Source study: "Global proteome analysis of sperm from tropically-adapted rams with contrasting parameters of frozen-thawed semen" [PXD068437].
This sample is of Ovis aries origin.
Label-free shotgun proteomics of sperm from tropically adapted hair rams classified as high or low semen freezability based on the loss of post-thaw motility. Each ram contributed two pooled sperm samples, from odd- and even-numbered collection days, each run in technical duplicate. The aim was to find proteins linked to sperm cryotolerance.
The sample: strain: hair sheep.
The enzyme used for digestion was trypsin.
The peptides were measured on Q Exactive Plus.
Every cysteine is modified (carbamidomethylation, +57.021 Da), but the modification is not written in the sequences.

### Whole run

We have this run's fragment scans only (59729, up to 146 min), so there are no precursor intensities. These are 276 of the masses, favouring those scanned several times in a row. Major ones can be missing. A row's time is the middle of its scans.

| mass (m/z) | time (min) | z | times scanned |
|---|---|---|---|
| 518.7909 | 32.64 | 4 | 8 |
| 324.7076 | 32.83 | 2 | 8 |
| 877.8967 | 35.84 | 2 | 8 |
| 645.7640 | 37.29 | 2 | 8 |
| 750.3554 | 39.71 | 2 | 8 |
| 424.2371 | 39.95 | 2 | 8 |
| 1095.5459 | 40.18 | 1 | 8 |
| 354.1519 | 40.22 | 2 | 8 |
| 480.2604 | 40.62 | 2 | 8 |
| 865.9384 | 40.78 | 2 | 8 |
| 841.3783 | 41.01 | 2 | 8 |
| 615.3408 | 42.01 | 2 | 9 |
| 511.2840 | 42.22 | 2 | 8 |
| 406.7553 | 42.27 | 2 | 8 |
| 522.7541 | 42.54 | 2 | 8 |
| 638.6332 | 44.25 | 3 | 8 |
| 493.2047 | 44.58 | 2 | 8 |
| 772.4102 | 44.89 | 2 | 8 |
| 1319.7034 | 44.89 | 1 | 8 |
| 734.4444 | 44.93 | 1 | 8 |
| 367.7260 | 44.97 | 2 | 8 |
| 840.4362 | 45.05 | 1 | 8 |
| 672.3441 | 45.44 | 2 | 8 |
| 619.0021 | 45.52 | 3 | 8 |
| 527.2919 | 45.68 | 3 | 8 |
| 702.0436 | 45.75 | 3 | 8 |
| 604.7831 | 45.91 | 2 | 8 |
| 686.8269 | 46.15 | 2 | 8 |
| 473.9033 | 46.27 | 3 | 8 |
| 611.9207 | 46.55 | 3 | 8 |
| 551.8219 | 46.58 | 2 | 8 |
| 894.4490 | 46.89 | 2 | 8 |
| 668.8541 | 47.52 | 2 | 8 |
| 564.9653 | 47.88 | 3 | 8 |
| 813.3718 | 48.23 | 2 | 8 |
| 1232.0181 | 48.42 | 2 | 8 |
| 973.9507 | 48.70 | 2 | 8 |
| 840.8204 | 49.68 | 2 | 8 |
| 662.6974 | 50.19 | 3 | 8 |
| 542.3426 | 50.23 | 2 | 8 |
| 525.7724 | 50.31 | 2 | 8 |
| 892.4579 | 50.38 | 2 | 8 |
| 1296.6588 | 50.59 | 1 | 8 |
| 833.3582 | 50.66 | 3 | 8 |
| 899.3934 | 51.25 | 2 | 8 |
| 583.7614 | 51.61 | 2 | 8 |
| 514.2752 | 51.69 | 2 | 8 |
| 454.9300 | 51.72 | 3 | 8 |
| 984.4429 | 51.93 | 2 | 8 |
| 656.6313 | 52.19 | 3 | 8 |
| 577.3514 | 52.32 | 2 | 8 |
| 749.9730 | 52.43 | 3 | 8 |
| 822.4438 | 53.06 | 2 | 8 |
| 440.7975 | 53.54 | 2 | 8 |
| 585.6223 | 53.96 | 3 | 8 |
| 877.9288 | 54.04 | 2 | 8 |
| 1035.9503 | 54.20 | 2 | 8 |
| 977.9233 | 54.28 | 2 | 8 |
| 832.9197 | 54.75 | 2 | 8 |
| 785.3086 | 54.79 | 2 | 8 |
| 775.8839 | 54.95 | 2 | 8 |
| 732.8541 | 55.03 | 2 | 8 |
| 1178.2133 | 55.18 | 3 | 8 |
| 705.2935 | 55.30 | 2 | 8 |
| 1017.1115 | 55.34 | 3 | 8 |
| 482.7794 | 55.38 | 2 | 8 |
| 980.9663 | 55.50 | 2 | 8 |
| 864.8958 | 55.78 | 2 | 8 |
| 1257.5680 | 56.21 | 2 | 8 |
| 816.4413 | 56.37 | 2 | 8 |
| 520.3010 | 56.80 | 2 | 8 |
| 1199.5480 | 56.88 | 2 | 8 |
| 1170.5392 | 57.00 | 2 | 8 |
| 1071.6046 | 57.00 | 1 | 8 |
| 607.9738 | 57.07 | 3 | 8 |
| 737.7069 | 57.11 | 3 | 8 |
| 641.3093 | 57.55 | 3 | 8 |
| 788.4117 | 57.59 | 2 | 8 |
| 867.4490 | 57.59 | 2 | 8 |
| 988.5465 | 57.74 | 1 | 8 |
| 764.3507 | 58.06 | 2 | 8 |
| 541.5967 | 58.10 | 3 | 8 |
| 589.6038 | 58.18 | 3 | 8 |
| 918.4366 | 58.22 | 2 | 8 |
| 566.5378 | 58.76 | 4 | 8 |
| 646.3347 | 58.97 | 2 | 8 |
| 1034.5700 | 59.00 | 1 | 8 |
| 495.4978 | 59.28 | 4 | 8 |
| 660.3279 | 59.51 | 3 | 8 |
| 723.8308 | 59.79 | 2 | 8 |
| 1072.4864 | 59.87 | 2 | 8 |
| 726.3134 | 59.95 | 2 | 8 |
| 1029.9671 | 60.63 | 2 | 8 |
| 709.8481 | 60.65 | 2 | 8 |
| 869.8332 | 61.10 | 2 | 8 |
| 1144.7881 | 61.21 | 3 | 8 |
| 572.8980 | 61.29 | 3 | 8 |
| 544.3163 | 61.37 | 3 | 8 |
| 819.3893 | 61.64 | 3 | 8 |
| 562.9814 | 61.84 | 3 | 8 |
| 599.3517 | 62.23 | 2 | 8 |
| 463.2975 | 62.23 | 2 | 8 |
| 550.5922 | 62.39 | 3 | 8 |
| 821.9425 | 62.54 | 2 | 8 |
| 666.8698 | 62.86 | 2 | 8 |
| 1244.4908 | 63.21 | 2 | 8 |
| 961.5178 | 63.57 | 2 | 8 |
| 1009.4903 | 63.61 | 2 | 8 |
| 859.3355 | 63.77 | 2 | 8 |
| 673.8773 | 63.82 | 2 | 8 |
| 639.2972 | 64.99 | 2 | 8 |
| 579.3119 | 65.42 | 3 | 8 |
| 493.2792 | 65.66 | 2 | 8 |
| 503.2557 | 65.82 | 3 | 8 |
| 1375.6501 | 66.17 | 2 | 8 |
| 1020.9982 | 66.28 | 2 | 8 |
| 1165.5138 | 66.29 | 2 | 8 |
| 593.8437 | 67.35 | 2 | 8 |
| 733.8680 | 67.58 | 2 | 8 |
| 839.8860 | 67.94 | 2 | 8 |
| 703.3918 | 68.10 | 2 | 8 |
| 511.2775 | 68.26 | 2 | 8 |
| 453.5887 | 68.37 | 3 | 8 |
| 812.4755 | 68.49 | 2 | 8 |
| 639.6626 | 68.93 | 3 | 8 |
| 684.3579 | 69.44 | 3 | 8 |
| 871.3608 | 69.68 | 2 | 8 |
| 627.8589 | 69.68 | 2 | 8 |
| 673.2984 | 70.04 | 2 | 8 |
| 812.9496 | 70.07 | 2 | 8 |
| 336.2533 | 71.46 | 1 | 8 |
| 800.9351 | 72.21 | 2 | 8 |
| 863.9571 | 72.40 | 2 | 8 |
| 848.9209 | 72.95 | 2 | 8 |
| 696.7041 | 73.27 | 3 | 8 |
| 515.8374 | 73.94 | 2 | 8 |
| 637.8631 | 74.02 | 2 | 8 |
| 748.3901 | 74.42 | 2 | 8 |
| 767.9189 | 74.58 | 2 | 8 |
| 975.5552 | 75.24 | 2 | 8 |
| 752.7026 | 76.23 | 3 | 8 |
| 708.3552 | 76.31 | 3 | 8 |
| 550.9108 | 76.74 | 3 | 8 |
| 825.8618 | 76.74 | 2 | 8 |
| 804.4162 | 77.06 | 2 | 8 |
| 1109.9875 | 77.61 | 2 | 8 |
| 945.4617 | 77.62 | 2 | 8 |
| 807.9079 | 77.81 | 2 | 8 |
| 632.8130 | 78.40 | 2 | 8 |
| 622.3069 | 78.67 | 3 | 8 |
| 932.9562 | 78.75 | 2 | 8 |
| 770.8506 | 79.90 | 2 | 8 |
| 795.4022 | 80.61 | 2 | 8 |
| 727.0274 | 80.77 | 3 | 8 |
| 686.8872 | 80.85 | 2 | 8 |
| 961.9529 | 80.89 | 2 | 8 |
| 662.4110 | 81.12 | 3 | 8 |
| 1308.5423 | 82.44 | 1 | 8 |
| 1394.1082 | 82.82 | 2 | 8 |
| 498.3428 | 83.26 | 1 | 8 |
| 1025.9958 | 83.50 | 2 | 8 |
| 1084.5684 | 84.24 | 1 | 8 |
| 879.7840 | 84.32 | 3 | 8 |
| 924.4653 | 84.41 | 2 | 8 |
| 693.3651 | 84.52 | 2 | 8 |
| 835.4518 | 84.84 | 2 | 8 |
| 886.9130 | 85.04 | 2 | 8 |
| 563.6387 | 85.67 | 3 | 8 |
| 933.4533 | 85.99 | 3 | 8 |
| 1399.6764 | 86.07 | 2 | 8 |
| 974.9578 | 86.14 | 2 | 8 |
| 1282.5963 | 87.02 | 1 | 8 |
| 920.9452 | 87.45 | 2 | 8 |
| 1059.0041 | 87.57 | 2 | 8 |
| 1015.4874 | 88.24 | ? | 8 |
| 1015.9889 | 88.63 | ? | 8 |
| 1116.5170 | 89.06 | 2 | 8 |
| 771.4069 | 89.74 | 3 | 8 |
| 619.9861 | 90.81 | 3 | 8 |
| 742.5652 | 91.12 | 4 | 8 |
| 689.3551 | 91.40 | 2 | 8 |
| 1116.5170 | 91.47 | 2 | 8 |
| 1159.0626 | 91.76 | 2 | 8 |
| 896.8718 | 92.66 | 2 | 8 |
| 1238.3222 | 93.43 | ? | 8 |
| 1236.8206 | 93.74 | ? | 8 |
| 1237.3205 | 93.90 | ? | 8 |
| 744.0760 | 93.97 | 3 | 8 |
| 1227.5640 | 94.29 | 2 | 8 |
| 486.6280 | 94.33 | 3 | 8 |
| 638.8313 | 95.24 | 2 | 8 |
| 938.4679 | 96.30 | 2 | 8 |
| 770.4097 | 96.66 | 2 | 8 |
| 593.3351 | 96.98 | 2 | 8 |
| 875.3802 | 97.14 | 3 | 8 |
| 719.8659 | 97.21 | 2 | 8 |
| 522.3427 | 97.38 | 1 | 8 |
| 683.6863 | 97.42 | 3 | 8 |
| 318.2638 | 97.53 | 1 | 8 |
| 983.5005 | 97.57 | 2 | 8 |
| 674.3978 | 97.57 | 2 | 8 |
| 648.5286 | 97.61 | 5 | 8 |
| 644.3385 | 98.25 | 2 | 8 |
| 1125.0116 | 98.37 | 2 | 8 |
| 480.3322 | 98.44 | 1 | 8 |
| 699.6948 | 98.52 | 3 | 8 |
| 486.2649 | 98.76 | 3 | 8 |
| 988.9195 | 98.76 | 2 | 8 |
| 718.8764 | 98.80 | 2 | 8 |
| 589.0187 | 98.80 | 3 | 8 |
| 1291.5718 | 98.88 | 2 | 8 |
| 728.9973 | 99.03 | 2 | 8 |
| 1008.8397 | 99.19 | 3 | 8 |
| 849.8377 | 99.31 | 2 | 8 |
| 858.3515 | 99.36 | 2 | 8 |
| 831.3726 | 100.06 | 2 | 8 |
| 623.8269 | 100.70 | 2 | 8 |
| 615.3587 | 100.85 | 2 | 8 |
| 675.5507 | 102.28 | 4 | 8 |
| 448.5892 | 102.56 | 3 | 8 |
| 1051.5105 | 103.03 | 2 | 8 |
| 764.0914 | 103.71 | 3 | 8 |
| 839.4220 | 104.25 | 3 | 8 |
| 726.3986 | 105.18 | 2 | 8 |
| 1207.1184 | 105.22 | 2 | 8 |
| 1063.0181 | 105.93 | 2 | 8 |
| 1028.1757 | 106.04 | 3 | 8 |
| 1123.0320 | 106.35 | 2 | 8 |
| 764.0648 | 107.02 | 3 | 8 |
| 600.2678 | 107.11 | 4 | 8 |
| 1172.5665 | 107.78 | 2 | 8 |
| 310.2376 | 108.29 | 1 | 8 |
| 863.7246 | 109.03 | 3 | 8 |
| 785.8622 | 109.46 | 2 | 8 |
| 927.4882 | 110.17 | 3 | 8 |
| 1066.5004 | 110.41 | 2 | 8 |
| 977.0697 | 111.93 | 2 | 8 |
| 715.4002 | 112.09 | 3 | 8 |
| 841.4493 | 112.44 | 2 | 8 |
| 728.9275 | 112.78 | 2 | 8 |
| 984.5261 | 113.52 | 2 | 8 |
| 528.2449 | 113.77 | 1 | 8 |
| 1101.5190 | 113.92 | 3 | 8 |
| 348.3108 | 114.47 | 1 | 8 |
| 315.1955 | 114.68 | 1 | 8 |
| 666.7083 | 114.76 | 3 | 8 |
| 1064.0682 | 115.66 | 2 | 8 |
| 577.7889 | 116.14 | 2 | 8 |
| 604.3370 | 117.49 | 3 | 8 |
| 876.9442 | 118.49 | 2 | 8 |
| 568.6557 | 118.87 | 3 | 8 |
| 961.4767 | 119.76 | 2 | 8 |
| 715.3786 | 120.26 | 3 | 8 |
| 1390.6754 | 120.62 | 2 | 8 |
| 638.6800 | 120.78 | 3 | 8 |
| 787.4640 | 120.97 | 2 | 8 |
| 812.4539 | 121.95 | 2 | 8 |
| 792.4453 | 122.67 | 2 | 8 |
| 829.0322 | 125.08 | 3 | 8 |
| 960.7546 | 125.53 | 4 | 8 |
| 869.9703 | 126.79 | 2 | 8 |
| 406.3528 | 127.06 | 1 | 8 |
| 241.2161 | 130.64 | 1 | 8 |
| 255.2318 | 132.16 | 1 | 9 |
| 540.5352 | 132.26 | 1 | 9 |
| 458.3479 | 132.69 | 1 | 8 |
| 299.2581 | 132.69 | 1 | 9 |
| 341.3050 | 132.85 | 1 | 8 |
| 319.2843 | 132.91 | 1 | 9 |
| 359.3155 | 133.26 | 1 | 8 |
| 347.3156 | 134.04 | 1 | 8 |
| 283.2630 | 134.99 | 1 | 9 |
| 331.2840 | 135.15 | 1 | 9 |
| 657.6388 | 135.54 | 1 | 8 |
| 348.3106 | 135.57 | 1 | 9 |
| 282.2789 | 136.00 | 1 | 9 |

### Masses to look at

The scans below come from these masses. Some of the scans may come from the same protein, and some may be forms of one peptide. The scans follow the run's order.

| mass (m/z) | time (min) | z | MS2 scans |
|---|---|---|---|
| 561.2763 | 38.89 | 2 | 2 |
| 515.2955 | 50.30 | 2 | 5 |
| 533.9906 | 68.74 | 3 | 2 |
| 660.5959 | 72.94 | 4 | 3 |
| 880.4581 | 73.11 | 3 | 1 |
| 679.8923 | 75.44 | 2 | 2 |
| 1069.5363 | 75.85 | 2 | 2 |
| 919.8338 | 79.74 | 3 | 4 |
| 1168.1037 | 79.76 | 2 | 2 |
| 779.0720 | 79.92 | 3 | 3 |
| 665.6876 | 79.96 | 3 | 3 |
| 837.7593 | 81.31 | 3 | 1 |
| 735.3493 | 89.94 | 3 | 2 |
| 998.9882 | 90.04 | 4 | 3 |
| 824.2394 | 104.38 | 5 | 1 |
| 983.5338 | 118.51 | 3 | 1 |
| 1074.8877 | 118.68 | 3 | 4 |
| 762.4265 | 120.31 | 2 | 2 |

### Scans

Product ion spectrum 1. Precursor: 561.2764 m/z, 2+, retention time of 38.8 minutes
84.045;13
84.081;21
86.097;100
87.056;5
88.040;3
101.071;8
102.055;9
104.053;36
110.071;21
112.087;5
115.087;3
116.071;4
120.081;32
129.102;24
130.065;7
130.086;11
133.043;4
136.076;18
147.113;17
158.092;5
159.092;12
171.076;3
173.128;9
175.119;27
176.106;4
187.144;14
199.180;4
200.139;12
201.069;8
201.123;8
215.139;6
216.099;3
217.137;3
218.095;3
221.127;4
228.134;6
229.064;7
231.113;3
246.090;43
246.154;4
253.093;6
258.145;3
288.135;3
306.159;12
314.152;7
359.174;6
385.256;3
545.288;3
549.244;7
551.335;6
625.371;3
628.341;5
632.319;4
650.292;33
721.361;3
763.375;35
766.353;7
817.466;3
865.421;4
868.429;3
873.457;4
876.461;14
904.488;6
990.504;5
First choice: MNILTNEMR
Certainty: almost certain
Other possibilities: none
Fragment matches: 86.097 is L/I immonium | 246.090 is b2 | 104.053 is M immonium | 763.375 is y6 | 650.292 is y5 | 175.119 is y1 | 187.144 is internal LT-CO | 876.461 is y7 | 84.045 is E-H2O immonium | 200.139 is internal NI-CO | 306.159 is y2 | 102.055 is E immonium | 229.064 is b2-NH3 | 549.244 is y4 | 228.134 is internal NI | 359.174 is b3 | 215.139 is internal LT | 158.092 is y1-NH3 | 87.056 is N immonium | 990.504 is y8 | 112.087 is R-NH3 immonium | 218.095 is a2 | 216.099 is internal TN

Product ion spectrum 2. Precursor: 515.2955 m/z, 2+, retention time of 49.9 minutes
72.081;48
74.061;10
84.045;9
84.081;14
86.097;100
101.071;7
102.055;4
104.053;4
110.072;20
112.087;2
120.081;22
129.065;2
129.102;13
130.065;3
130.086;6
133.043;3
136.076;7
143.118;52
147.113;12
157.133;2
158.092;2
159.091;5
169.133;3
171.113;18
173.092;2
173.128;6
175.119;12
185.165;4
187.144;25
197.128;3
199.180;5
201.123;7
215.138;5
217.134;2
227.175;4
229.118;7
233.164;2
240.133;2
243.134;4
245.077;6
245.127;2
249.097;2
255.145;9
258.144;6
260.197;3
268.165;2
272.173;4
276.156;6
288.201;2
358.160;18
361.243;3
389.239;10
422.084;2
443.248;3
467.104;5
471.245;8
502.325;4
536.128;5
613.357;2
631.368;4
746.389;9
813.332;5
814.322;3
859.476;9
First choice: AVLDEILEK
Certainty: almost certain
Other possibilities: none
Fragment matches: 86.097 is L/I immonium | 143.118 is a2 | 72.081 is V immonium | 358.160 is internal LDE | 171.113 is b2 | 84.081 is K-NH3 immonium | 129.102 is y1-H2O | 147.113 is y1 | 389.239 is y3 | 84.045 is E-H2O immonium | 746.389 is y6 | 859.476 is y7 | 471.245 is internal LDEI | 201.123 is internal LD-CO | 229.118 is internal LD | 130.086 is y1-NH3 | 258.144 is y2-H2O | 245.077 is internal DE | 276.156 is y2 | 215.138 is internal EI-CO | 199.180 is internal IL-CO | 102.055 is E immonium | 243.134 is internal EI | 502.325 is y4 | 227.175 is internal IL | 631.368 is y5 | 613.357 is y5-H2O

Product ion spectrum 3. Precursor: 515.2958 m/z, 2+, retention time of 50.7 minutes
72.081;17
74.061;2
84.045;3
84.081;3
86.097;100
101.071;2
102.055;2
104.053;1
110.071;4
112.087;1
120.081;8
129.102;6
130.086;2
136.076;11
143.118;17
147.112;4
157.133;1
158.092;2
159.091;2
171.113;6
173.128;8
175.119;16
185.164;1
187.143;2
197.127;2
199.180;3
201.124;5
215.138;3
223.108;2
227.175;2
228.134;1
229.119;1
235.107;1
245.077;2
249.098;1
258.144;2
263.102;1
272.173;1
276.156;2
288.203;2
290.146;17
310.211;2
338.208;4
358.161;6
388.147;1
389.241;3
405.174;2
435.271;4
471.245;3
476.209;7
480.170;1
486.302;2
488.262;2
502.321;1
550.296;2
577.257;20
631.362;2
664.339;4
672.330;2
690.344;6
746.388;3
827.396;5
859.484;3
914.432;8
The same precursor as scan 2. Shared peaks include scan 2's b2, y1, y2, y3, y4, y5, y6 and y7.
First choice: AVLDEILEK
Certainty: almost certain
Other possibilities: none
Fragment matches: 86.097 is L/I immonium | 72.081 is V immonium | 143.118 is a2 | 129.102 is y1-H2O | 358.161 is internal LDE | 171.113 is b2 | 201.124 is internal LD-CO | 147.112 is y1 | 199.180 is internal IL-CO | 389.241 is y3 | 84.081 is K-NH3 immonium | 859.484 is y7 | 84.045 is E-H2O immonium | 471.245 is internal LDEI | 746.388 is y6 | 258.144 is y2-H2O | 276.156 is y2 | 130.086 is y1-NH3 | 102.055 is E immonium | 245.077 is internal DE | 227.175 is internal IL | 631.362 is y5 | 229.119 is internal LD | 502.321 is y4

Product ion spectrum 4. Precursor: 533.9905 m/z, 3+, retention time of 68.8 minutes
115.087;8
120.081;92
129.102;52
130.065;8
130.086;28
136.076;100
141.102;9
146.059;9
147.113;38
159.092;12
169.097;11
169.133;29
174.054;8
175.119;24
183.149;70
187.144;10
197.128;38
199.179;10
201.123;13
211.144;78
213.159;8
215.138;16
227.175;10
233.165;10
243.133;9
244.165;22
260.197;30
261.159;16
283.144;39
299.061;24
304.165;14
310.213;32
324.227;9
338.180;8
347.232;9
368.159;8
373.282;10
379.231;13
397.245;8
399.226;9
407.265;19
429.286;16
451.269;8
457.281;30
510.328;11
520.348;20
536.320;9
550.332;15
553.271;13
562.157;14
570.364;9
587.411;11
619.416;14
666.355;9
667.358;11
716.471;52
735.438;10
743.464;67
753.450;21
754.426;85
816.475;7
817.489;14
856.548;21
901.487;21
First choice: LKELTPAMPVIFIK
Certainty: almost certain
Other possibilities: none
Fragment matches: 120.081 is F immonium | 129.102 is y1-H2O | 716.471 is y6 | 147.113 is y1 | 310.213 is y5 2+ | 260.197 is y2 | 457.281 is internal PVIF | 130.086 is y1-NH3 | 753.450 is b7 | 520.348 is y4 | 407.265 is y3 | 619.416 is y5 | 735.438 is b7-H2O | 570.364 is internal PVIFI

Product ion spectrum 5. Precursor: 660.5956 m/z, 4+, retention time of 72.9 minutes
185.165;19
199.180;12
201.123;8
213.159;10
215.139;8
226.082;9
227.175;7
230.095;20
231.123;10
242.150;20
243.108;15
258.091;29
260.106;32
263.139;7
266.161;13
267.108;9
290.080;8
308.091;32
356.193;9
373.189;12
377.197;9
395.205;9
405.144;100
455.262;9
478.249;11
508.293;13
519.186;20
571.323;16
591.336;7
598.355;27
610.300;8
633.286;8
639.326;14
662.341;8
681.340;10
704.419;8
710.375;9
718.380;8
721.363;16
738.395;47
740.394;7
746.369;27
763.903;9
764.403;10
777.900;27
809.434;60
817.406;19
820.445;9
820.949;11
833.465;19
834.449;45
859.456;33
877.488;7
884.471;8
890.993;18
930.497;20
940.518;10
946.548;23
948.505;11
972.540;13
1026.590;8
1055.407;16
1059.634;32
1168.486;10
First choice: KHEIMVAPDKEYLLIVIQNPCE
Certainty: almost certain
Other possibilities: none
Fragment matches: 405.144 is y3 | 809.434 is b7 | 738.395 is b6 | 834.449 is b14 2+ | 308.091 is y2 | 258.091 is internal PC | 777.900 is b13 2+ | 746.369 is internal PDKEYL | 519.186 is y4 | 230.095 is internal PC-CO | 242.150 is internal IQ | 185.165 is internal IV-CO | 890.993 is b15 2+ | 721.363 is b12 2+ | 243.108 is internal QN | 639.326 is b5 | 266.161 is b2 | 508.293 is b4 | 199.180 is internal LL-CO | 213.159 is internal IV | 940.518 is b16 2+ | 377.197 is b3-H2O | 356.193 is internal IQN | 395.205 is b3 | 267.108 is internal HE | 455.262 is internal VIQN | 633.286 is internal PDKEY | 290.080 is y2-H2O | 227.175 is internal LL
Probably co-isolated: MQLLEIITTEK (2+), giving 260.106 is b2 | 373.189 is b3 | 478.249 is y4 | 591.336 is y5 | 704.419 is y6 | 833.465 is y7 | 946.548 is y8 | 1059.634 is y9

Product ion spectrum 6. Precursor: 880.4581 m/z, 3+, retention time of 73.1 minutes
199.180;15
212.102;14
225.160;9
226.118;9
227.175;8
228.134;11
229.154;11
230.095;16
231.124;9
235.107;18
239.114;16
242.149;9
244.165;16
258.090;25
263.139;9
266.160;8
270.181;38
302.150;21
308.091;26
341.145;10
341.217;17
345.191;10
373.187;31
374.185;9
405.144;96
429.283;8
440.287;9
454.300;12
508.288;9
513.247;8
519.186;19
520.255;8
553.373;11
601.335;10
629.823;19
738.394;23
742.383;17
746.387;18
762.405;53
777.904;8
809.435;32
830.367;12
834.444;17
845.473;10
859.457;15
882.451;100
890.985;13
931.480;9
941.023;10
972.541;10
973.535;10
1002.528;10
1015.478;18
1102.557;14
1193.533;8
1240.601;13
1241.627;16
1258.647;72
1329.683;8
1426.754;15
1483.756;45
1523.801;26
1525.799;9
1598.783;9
Same neutral mass as scan 5, in a different charge state and at about the same time. Shared peaks include that scan's b6, b7, b13 2+, b14 2+, b15 2+, y2, y3 and y4.
First choice: KHEIMVAPDKEYLLIVIQNPCE
Certainty: highly likely
Other possibilities: none
Fragment matches: 405.144 is y3 | 809.435 is b7 | 308.091 is y2 | 738.394 is b6 | 519.186 is y4 | 341.217 is internal VIQ | 834.444 is b14 2+ | 890.985 is b15 2+ | 508.288 is b4 | 777.904 is b13 2+ | 266.160 is b2
Probably co-isolated: GVLIAVLDTGVDPGAPGMQVTTDGKPK (3+), giving 244.165 is y2 | 270.181 is b3 | 429.283 is y4 | 454.300 is b5 | 553.373 is b6 | 845.473 is y8 | 973.535 is y9 | 1258.647 is y12 | 1329.683 is y13 | 1483.756 is y15 | 1598.783 is y16

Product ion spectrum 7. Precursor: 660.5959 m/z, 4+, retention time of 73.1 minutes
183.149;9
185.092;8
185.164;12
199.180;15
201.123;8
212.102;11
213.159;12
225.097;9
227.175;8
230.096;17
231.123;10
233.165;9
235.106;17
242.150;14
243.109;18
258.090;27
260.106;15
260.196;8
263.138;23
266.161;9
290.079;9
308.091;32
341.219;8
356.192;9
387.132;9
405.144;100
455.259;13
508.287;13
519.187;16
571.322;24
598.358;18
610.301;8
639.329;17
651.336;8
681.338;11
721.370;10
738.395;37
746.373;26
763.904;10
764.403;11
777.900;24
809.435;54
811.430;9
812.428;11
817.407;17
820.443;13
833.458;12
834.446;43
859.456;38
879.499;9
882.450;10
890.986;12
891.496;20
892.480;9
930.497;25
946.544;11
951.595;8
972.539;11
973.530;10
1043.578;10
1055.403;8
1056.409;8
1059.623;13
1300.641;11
Same precursor as scan 5 and at about the same time. Recurring here: scan 5's b6, b7, b13 2+, b14 2+, b15 2+, y2, y3 and y4.
First choice: KHEIMVAPDKEYLLIVIQNPCE
Certainty: almost certain
Other possibilities: none
Fragment matches: 405.144 is y3 | 809.435 is b7 | 834.446 is b14 2+ | 738.395 is b6 | 308.091 is y2 | 746.373 is internal PDKEYL | 777.900 is b13 2+ | 639.329 is b5 | 519.187 is y4 | 455.259 is internal VIQN | 508.287 is b4 | 890.986 is b15 2+ | 356.192 is internal IQN | 387.132 is y3-H2O | 266.161 is b2 | 290.079 is y2-H2O | 341.219 is internal VIQ

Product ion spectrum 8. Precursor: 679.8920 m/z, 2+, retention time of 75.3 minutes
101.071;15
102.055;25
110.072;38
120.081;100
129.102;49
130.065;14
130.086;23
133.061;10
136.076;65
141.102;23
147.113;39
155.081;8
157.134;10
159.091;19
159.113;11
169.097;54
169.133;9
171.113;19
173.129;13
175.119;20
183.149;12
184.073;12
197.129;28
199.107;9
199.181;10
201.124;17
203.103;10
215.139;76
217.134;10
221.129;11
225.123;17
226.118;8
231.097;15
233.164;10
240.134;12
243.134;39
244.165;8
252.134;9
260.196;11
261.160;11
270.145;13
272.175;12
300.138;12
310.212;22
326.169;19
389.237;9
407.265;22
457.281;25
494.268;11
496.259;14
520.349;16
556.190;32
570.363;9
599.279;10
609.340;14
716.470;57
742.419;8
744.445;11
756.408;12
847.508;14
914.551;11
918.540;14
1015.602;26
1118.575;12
Against scan 4, this peptide measures about 241.18 Da lighter. Recurring here: that scan's y1, y2, y3, y4 and y6.
First choice: ELTPAMPVIFIK
Certainty: almost certain
Other possibilities: none
Fragment matches: 120.081 is F immonium | 215.139 is a2 | 716.470 is y6 | 129.102 is y1-H2O | 147.113 is y1 | 243.134 is b2 | 1015.602 is y9 | 457.281 is internal PVIF | 102.055 is a1 | 130.086 is y1-NH3 | 310.212 is internal PVI | 407.265 is y3 | 326.169 is b3-H2O | 225.123 is b2-H2O | 520.349 is y4 | 496.259 is internal PAMPV | 918.540 is y8 | 847.508 is y7 | 609.340 is internal PAMPVI | 270.145 is internal TPA | 300.138 is internal PAM | 260.196 is y2 | 252.134 is internal TPA-H2O | 570.363 is internal PVIFI

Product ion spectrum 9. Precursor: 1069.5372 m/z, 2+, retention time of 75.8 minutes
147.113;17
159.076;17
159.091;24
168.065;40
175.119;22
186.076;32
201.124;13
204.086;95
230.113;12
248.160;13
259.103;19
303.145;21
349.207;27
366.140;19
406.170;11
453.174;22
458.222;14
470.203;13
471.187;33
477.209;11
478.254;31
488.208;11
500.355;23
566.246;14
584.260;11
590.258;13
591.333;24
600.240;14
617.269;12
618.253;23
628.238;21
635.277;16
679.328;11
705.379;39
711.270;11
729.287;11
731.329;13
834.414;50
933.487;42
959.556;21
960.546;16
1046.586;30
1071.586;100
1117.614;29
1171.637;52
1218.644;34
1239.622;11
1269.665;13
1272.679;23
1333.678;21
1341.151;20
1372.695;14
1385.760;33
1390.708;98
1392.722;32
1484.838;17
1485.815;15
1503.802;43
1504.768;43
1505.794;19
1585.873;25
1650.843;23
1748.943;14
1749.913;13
First choice: SAASGNFLGDTALVENLETTK
Certainty: almost certain
Other possibilities: none
Fragment matches: 1390.708 is y13 | 834.414 is y7 | 1503.802 is y14 | 933.487 is y8 | 705.379 is y6 | 1218.644 is y11 | 471.187 is b6-NH3 | 478.254 is y4 | 1046.586 is y9 | 1117.614 is y10 | 349.207 is y3 | 591.333 is y5 | 1650.843 is y15 | 618.253 is b7-NH3 | 1333.678 is y12 | 259.103 is internal SGN | 159.076 is b2 | 147.113 is y1 | 635.277 is b7 | 458.222 is internal NLET | 1372.695 is y13-H2O | 248.160 is y2 | 470.203 is b6-H2O | 731.329 is b8-NH3 | 617.269 is b7-H2O | 230.113 is b3 | 406.170 is internal SGNF | 488.208 is b6

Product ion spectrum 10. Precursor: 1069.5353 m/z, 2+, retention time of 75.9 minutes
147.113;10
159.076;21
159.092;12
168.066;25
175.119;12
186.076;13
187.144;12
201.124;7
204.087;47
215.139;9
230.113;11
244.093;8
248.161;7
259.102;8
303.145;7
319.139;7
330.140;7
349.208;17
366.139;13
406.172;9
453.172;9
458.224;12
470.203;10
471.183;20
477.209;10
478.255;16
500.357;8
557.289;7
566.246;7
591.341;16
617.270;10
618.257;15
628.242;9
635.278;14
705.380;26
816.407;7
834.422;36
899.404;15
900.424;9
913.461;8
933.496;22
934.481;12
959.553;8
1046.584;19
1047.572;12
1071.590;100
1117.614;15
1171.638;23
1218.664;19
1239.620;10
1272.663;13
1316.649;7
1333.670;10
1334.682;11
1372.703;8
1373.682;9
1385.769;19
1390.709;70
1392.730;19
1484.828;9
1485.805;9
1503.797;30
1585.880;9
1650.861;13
Same precursor as scan 9 and at about the same time. Recurring here: that scan's y8, y9, y10, y11, y12, y13, y14 and y15.
First choice: SAASGNFLGDTALVENLETTK
Certainty: almost certain
Other possibilities: none
Fragment matches: 1390.709 is y13 | 834.422 is y7 | 1503.797 is y14 | 705.380 is y6 | 933.496 is y8 | 159.076 is b2 | 471.183 is b6-NH3 | 1046.584 is y9 | 1218.664 is y11 | 349.208 is y3 | 591.341 is y5 | 478.255 is y4 | 1117.614 is y10 | 618.257 is b7-NH3 | 635.278 is b7 | 1650.861 is y15 | 458.224 is internal NLET | 1334.682 is y12 iso1 | 230.113 is b3 | 617.270 is b7-H2O | 147.113 is y1 | 1333.670 is y12 | 470.203 is b6-H2O | 1485.805 is y14-H2O | 406.172 is internal SGNF | 1373.682 is y13-NH3 | 259.102 is internal SGN | 244.093 is internal EN | 1372.703 is y13-H2O | 1316.649 is y12-NH3 | 330.140 is internal ASGN | 319.139 is internal GNF | 248.161 is y2 | 816.407 is y7-H2O

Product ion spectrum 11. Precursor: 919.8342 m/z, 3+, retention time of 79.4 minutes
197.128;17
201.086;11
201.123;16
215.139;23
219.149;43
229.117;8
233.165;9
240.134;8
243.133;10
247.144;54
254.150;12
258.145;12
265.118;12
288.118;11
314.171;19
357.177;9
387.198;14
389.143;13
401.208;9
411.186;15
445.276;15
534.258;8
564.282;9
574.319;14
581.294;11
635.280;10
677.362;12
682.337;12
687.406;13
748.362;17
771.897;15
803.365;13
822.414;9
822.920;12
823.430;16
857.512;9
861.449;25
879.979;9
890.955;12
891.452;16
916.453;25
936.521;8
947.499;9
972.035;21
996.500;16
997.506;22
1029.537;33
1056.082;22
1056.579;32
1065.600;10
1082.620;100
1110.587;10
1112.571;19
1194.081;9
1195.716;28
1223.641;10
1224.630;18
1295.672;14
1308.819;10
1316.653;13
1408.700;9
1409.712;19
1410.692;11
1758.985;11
First choice: VFISAEPAPSPESHIIPQGILENAIK
Certainty: highly likely
Other possibilities: none
Fragment matches: 1082.620 is y10 | 247.144 is b2 | 219.149 is a2 | 1056.579 is y20 2+ iso1 | 1195.716 is y11 | 1056.082 is y20 2+ | 972.035 is y18 2+ | 445.276 is y4 | 411.186 is internal PSPE | 574.319 is y5 | 687.406 is y6 | 677.362 is internal PESHII | 1758.985 is y16 | 288.118 is internal SAE | 1065.600 is y10-NH3 | 635.280 is internal PSPESH | 879.979 is y16 2+ | 857.512 is y8 | 357.177 is internal LEN | 564.282 is internal PESHI

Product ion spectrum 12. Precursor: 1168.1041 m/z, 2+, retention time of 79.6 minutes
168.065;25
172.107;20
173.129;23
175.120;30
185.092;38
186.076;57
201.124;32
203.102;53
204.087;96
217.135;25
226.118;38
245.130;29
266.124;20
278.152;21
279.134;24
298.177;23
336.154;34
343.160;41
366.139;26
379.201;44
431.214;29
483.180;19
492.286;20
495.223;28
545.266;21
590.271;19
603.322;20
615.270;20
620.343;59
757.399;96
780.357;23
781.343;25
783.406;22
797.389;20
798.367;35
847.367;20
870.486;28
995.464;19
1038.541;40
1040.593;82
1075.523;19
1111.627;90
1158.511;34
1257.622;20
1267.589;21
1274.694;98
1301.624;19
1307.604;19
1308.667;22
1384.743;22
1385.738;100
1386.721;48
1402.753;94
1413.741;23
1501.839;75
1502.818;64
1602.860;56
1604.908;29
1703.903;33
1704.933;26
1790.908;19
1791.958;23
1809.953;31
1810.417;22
First choice: TTLDNSTTVQYAGLLHQLTMK
Certainty: almost certain
Other possibilities: none
Fragment matches: 1385.738 is y12-NH3 | 1274.694 is y11 | 757.399 is y6 | 1402.753 is y12 | 1111.627 is y10 | 1040.593 is y9 | 620.343 is y5 | 1602.860 is y14 | 203.102 is b2 | 379.201 is y3 | 343.160 is internal LDN | 185.092 is b2-H2O | 1703.903 is y15 | 201.124 is internal TV | 431.214 is b4 | 870.486 is y7 | 173.129 is internal TV-CO | 298.177 is b3-H2O | 1384.743 is y12-H2O | 278.152 is y2 | 492.286 is y4 | 266.124 is internal HQ | 603.322 is y5-NH3 | 615.270 is b6-NH3

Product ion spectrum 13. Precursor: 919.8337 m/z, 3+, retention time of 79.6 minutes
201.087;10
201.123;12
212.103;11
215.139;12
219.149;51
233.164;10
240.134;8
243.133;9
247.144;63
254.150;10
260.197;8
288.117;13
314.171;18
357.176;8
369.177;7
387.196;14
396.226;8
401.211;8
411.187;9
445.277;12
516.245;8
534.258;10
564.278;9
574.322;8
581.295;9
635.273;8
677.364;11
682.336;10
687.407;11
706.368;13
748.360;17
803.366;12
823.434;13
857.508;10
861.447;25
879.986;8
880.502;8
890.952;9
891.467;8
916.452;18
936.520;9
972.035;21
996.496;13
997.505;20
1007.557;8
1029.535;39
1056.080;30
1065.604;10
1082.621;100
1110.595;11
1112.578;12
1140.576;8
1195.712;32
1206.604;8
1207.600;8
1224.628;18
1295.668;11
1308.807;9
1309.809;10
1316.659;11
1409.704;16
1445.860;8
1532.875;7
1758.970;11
The same precursor as scan 11 and at about the same time. Recurring here: scan 11's y6, y8, y10, y11, y16, y16 2+, y18 2+ and y20 2+.
First choice: VFISAEPAPSPESHIIPQGILENAIK
Certainty: almost certain
Other possibilities: none
Fragment matches: 1082.621 is y10 | 247.144 is b2 | 219.149 is a2 | 1195.712 is y11 | 1056.080 is y20 2+ | 972.035 is y18 2+ | 288.117 is internal SAE | 215.139 is internal LE-CO | 445.277 is y4 | 201.123 is internal IS | 687.407 is y6 | 677.364 is internal PESHII | 1758.970 is y16 | 857.508 is y8 | 1065.604 is y10-NH3 | 1309.809 is y12 iso1 | 201.087 is internal AE | 564.278 is internal PESHI | 1308.807 is y12 | 243.133 is internal LE | 411.187 is internal PSPE | 574.322 is y5 | 396.226 is internal IPQG | 1207.600 is b12-H2O | 1445.860 is y13 | 879.986 is y16 2+ | 357.176 is internal LEN | 1007.557 is y19 2+ | 260.197 is y2 | 369.177 is internal AEPA | 1532.875 is y14

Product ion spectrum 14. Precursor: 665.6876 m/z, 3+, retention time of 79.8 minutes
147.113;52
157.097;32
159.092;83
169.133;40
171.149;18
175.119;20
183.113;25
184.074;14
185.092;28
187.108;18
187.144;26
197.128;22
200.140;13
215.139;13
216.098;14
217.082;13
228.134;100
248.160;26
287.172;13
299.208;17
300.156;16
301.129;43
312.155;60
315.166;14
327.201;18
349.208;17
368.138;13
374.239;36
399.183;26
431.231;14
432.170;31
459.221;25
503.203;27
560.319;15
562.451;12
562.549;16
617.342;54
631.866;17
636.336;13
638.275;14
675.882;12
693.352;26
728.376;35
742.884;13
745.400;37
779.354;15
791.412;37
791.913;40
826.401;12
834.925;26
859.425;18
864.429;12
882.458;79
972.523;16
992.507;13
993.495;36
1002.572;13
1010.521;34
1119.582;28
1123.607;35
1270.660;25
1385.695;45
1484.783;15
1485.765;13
First choice: AGVVSPVDFLQHQGWGGIK
Certainty: almost certain
Other possibilities: none
Fragment matches: 228.134 is b3 | 159.092 is W immonium | 882.458 is y8 | 312.155 is internal PVD | 617.342 is y6 | 147.113 is y1 | 1385.695 is y12 | 301.129 is internal GWG | 169.133 is internal PV-CO | 791.913 is y14 2+ iso1 | 745.400 is y7 | 791.412 is y14 2+ | 993.495 is y9-NH3 | 374.239 is y4 | 728.376 is y7-NH3 | 1123.607 is y10 | 1010.521 is y9 | 157.097 is internal GV | 185.092 is internal SP | 693.352 is y12 2+ | 834.925 is y15 2+ | 459.221 is internal PVDF | 1270.660 is y11 | 197.128 is internal PV | 187.108 is internal VS | 859.425 is b17-H2O 2+ | 327.201 is b4 | 299.208 is y3-H2O | 560.319 is y5 | 200.140 is a3 | 742.884 is y13 2+

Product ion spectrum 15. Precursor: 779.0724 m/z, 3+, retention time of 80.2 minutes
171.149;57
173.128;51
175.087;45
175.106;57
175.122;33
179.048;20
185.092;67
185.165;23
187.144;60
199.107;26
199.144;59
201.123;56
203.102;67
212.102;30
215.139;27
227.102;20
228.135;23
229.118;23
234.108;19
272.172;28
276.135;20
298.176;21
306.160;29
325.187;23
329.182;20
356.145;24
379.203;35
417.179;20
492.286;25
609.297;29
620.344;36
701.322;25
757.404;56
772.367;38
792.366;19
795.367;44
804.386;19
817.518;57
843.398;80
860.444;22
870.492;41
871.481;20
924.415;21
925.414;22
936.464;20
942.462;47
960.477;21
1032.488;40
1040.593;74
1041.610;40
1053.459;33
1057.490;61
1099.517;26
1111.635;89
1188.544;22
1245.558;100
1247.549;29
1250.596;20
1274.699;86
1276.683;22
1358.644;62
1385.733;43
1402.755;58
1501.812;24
Same neutral mass as scan 12, in a different charge state. Shared peaks include scan 12's y4, y5, y6, y7, y9, y10, y11 and y12.
First choice: TTLDNSTTVQYAGLLHQLTMK
Certainty: almost certain
Other possibilities: none
Fragment matches: 1111.635 is y10 | 1274.699 is y11 | 1040.593 is y9 | 185.092 is b2-H2O | 203.102 is b2 | 1402.755 is y12 | 175.106 is a2 | 757.404 is y6 | 1385.733 is y12-NH3 | 870.492 is y7 | 620.344 is y5 | 379.203 is y3 | 492.286 is y4 | 1501.812 is y13 | 298.176 is b3-H2O | 329.182 is internal TVQ

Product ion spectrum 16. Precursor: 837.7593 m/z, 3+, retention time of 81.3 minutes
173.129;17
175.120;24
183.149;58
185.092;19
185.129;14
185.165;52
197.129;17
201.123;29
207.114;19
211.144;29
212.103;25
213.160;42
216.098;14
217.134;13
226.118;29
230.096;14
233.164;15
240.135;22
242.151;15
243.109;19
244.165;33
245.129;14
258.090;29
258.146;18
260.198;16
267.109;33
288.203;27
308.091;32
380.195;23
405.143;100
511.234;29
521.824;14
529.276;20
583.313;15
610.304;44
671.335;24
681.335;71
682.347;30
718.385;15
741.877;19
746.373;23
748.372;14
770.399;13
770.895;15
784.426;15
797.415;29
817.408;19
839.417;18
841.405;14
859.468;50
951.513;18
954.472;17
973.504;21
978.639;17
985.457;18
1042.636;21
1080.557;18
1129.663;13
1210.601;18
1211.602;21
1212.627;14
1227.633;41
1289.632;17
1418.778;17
Compared with scan 6, this peptide measures about 128.10 Da lighter. Recurring here: scan 6's y2 and y3. Moved by the same mass, divided by the ion's charge: scan 6's b4 to 380.195 (b3 here), b6 to 610.304 (b5 here), b7 to 681.335 (b6 here), b14 2+ to 770.399 (b13 2+ here).
First choice: HEIMVAPDKEYLLIVIQNPCE
Certainty: highly likely
Other possibilities: none
Fragment matches: 405.143 is y3 | 681.335 is b6 | 610.304 is b5 | 267.109 is b2 | 308.091 is y2 | 511.234 is b4 | 380.195 is b3 | 746.373 is internal PDKEYL | 954.472 is y8-H2O | 770.895 is b13 2+ iso1 | 770.399 is b13 2+

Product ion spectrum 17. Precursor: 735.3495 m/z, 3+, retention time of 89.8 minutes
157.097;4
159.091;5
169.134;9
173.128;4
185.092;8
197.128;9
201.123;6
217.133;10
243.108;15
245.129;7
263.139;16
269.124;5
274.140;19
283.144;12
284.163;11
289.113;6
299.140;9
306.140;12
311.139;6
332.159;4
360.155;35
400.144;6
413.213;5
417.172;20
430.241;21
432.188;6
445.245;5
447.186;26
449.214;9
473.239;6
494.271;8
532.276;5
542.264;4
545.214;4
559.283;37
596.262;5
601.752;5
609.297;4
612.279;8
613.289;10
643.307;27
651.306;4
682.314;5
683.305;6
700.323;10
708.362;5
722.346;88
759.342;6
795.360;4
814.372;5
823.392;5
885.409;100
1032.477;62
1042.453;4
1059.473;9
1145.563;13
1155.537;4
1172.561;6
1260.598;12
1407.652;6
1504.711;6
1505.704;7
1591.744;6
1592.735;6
First choice: unidentified

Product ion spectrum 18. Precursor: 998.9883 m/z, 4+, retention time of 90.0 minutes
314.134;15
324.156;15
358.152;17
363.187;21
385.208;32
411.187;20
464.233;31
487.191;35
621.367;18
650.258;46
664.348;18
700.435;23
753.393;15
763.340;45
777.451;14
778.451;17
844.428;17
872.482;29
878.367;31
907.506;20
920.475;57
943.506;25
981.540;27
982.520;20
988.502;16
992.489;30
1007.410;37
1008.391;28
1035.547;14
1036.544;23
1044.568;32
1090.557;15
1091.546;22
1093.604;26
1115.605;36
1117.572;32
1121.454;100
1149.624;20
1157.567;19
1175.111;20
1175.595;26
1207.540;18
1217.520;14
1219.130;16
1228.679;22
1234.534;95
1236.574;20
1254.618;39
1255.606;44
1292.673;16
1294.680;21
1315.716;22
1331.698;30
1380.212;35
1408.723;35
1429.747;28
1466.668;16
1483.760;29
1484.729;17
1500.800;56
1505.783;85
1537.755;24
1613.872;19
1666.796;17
First choice: GYHEYIDENLPPESPYLYGLHPNAEIGFLTVTSEK
Certainty: almost certain
Other possibilities: none
Fragment matches: 1121.454 is b9 | 1234.534 is b10 | 1505.783 is y14 | 920.475 is y25 3+ | 650.258 is b5 | 763.340 is b6 | 1007.410 is b8 | 487.191 is b4 | 1380.212 is y25 2+ | 1408.723 is y13 | 1117.572 is y20-H2O 2+ | 464.233 is y4 | 878.367 is b7 | 1331.698 is y24 2+ | 981.540 is y9 | 1036.544 is y19-NH3 2+ | 363.187 is y3 | 1294.680 is y12 | 1175.111 is y21 2+ | 411.187 is internal PPES | 664.348 is y6 | 358.152 is b3 | 1484.729 is y27-H2O 2+ | 988.502 is y18 2+ | 314.134 is internal PES | 324.156 is internal PPE | 753.393 is y14 2+ | 1217.520 is b10-NH3

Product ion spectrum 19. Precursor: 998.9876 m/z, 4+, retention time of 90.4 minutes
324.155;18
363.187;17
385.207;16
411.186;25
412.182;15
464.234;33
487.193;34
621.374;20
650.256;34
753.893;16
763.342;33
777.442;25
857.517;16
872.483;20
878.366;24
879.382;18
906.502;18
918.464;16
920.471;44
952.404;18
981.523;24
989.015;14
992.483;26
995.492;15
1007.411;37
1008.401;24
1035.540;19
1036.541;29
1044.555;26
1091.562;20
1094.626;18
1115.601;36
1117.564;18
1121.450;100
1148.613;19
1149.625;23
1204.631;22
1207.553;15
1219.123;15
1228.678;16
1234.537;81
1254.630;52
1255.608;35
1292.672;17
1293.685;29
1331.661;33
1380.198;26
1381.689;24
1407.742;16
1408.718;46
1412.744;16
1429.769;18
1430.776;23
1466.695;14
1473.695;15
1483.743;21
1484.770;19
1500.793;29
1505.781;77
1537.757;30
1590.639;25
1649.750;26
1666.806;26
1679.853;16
The same precursor as scan 18 and at about the same time. The peaks in common include scan 18's b10, y3, y4, y9, y13, y14, y25 2+ and y25 3+.
First choice: GYHEYIDENLPPESPYLYGLHPNAEIGFLTVTSEK
Certainty: highly likely
Other possibilities: none
Fragment matches: 1121.450 is b9 | 1234.537 is b10 | 1505.781 is y14 | 1408.718 is y13 | 920.471 is y25 3+ | 1007.411 is b8 | 650.256 is b5 | 487.193 is b4 | 1331.661 is y24 2+ | 464.234 is y4 | 763.342 is b6 | 1036.541 is y19-NH3 2+ | 1380.198 is y25 2+ | 411.186 is internal PPES | 981.523 is y9 | 878.366 is b7 | 324.155 is internal PPE | 363.187 is y3 | 412.182 is internal PNAE

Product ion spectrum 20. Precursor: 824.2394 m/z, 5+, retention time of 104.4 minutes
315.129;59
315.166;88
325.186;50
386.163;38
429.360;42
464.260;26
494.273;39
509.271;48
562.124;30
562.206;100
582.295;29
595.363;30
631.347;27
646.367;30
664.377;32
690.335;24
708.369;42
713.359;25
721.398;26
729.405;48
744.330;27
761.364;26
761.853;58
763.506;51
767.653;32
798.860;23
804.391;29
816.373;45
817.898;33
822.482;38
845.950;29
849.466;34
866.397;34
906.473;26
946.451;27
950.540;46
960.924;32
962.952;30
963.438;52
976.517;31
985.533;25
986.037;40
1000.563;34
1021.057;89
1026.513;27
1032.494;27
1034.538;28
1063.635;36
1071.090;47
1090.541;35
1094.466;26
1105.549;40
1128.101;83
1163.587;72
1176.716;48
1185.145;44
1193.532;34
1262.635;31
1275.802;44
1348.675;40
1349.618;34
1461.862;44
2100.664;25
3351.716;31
First choice: LHNVSLGQGQEVVAENALDVAAENGHWVILQNIHLVAR at M+3
Certainty: highly likely
Other possibilities: none
Fragment matches: 1021.057 is y18 2+ | 1128.101 is y20 2+ | 1163.587 is b11 | 315.129 is internal GQE | 1176.716 is y10 | 950.540 is y8 | 1461.862 is y12 | 1275.802 is y11 | 708.369 is b14-NH3 2+ | 986.037 is y17 2+ iso1 | 386.163 is internal AENA | 822.482 is y7 | 1063.635 is y9 | 849.466 is b8 | 664.377 is b6 | 1262.635 is b12 | 976.517 is y17-H2O 2+ | 646.367 is b6-H2O | 595.363 is y5 | 582.295 is b11 2+ | 1034.538 is b10 | 721.398 is b7 | 906.473 is b9 | 464.260 is b4 | 985.533 is y17 2+

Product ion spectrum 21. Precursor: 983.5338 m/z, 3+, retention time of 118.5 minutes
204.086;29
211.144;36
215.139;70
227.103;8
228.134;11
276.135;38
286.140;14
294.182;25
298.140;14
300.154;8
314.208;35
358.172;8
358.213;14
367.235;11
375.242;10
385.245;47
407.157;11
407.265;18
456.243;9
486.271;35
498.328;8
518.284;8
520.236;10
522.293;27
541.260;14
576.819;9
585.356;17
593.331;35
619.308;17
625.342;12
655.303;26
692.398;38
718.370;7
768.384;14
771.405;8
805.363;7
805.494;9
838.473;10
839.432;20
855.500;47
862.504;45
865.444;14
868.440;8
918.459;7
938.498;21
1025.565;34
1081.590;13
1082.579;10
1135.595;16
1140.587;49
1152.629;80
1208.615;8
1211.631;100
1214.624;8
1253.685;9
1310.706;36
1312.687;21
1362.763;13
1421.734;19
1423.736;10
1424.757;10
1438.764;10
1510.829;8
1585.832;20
First choice: unknown
Part of the spectrum fits: TIVAINKDPEAPIFQVADYGIVADLFK (3+), giving 215.139 is b2 | 294.182 is y2 | 314.208 is b3 | 385.245 is b4 | 407.265 is y3 | 498.328 is b5 | 522.293 is y4 | 593.331 is y5 | 692.398 is y6 | 855.500 is b8 | 862.504 is y8 | 1025.565 is y9 | 1081.590 is b10 | 1140.587 is y10 | 1152.629 is b11 | 1211.631 is y11 | 1310.706 is y12 | 1362.763 is b13 | 1438.764 is y13 | 1585.832 is y14

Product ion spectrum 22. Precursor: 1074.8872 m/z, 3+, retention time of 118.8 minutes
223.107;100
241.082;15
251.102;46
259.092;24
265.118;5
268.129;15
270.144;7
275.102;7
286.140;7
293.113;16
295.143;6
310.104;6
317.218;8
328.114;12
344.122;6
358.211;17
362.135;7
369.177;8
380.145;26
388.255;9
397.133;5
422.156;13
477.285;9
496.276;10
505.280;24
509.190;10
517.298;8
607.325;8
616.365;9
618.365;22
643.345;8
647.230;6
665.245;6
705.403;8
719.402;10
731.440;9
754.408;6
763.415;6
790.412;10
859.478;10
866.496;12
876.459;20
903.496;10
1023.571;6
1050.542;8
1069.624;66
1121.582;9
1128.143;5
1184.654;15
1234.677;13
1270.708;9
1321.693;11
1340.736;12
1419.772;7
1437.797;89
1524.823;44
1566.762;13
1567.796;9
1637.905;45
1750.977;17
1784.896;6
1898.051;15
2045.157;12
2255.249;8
First choice: SYEESSPSTPIFFILSPGVDPLKDVEALGK
Certainty: almost certain
Other possibilities: none
Fragment matches: 223.107 is a2 | 1437.797 is y14 | 1069.624 is y10 | 251.102 is b2 | 1637.905 is y16 | 1524.823 is y15 | 380.145 is b3 | 259.092 is internal EE | 505.280 is internal PIFF | 618.365 is internal PIFFI | 1750.977 is y17 | 358.211 is internal PIF | 293.113 is internal YE | 1898.051 is y18 | 1184.654 is y11 | 268.129 is internal PST-H2O | 241.082 is internal EE-H2O | 422.156 is internal YEE | 2045.157 is y19 | 1340.736 is y13 | 859.478 is y8 | 496.276 is internal PSTPI | 509.190 is b4 | 719.402 is y14 2+ | 616.365 is y6 | 1270.708 is y24 2+ | 388.255 is y4 | 317.218 is y3 | 2255.249 is y21 | 369.177 is internal PGVD | 517.298 is y5 | 643.345 is internal PSTPIF | 1419.772 is y14-H2O | 275.102 is internal YE-H2O | 362.135 is b3-H2O | 286.140 is internal PST | 665.245 is b6-H2O | 754.408 is y15-NH3 2+ | 295.143 is internal FF | 265.118 is internal YE-CO | 1128.143 is y21 2+

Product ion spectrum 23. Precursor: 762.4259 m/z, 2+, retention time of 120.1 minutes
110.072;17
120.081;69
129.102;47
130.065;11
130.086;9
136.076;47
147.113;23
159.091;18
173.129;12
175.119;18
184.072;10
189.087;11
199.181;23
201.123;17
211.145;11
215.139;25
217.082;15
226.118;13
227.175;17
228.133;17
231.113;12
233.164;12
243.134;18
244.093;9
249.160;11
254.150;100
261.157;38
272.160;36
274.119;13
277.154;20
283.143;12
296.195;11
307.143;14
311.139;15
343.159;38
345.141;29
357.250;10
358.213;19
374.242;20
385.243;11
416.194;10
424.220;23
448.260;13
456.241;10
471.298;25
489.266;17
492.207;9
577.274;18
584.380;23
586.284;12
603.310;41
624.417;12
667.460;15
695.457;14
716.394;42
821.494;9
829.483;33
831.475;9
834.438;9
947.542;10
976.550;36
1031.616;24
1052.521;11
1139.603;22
First choice: ASLLYFILNDLNK
Certainty: almost certain
Other possibilities: none
Fragment matches: 254.150 is b3-H2O | 120.081 is F immonium | 129.102 is y1-H2O | 136.076 is Y immonium | 716.394 is y6 | 603.310 is y5 | 343.159 is internal LND | 261.157 is y2 | 976.550 is y8 | 272.160 is b3 | 829.483 is y7 | 424.220 is internal LYF | 147.113 is y1 | 199.181 is internal LL-CO | 1139.603 is y9 | 374.242 is y3 | 277.154 is internal LY | 489.266 is y4 | 201.123 is internal SL | 228.133 is internal LN | 227.175 is internal LL | 311.139 is internal YF | 173.129 is internal SL-CO | 586.284 is y5-NH3 | 283.143 is internal YF-CO | 249.160 is internal LY-CO | 385.243 is b4 | 357.250 is a4 | 130.086 is y1-NH3

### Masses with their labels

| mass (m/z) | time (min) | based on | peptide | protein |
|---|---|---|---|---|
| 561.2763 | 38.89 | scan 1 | MNILTNEMR | DNAH17 |
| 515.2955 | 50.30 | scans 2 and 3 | AVLDEILEK | DNAH17 |
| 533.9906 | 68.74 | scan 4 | LKELTPAMPVIFIK | DNAH17 |
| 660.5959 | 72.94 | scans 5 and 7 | KHEIMVAPDKEYLLIVIQNPCE | a variant or close relative of Roadblock/LAMTOR2 domain-containing protein (A0A836A0C0) |
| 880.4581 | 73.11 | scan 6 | KHEIMVAPDKEYLLIVIQNPCE | a variant or close relative of Roadblock/LAMTOR2 domain-containing protein (A0A836A0C0) |
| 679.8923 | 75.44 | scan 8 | ELTPAMPVIFIK | DNAH17 |
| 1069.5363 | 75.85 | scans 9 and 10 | SAASGNFLGDTALVENLETTK | DNAH17 |
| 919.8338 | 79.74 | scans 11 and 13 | VFISAEPAPSPESHIIPQGILENAIK | DNAH17 |
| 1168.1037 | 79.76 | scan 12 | TTLDNSTTVQYAGLLHQLTMK | Roadblock/LAMTOR2 domain-containing protein (A0A836A0C0) |
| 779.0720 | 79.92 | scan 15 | TTLDNSTTVQYAGLLHQLTMK | Roadblock/LAMTOR2 domain-containing protein (A0A836A0C0) |
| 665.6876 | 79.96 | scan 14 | AGVVSPVDFLQHQGWGGIK | DNAH17 |
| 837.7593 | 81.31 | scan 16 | HEIMVAPDKEYLLIVIQNPCE | a variant or close relative of Roadblock/LAMTOR2 domain-containing protein (A0A836A0C0) |
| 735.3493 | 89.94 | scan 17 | unlabelled | - |
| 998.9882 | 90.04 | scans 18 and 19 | GYHEYIDENLPPESPYLYGLHPNAEIGFLTVTSEK | DNAH17 |
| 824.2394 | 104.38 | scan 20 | LHNVSLGQGQEVVAENALDVAAENGHWVILQNIHLVAR at M+3 | DNAH17 |
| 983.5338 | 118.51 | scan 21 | unlabelled | - |
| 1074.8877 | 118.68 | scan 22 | SYEESSPSTPIFFILSPGVDPLKDVEALGK | DNAH17 |
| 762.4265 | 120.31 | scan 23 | ASLLYFILNDLNK | DNAH17 |

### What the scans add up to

- Scans 1, 2, 3, 4, 8, 9, 10, 11, 13, 14, 18, 19, 20, 22 and 23: 11 peptides of Dynein axonemal heavy chain 17 (DNAH17, A0AC11BM36). These scans cover residues 3605-3625, 3659-3671, 3761-3779, 3866-3895, 3906-3943, 3965-3990, 4137-4171, 4200-4208, 4239-4247 and 4397-4410 of its 4463 residues.
- Scans 5, 6, 7, 12, 15 and 16: 3 peptides of Roadblock/LAMTOR2 domain-containing protein (JEQ12_004819, A0A836A0C0) or of its close relatives.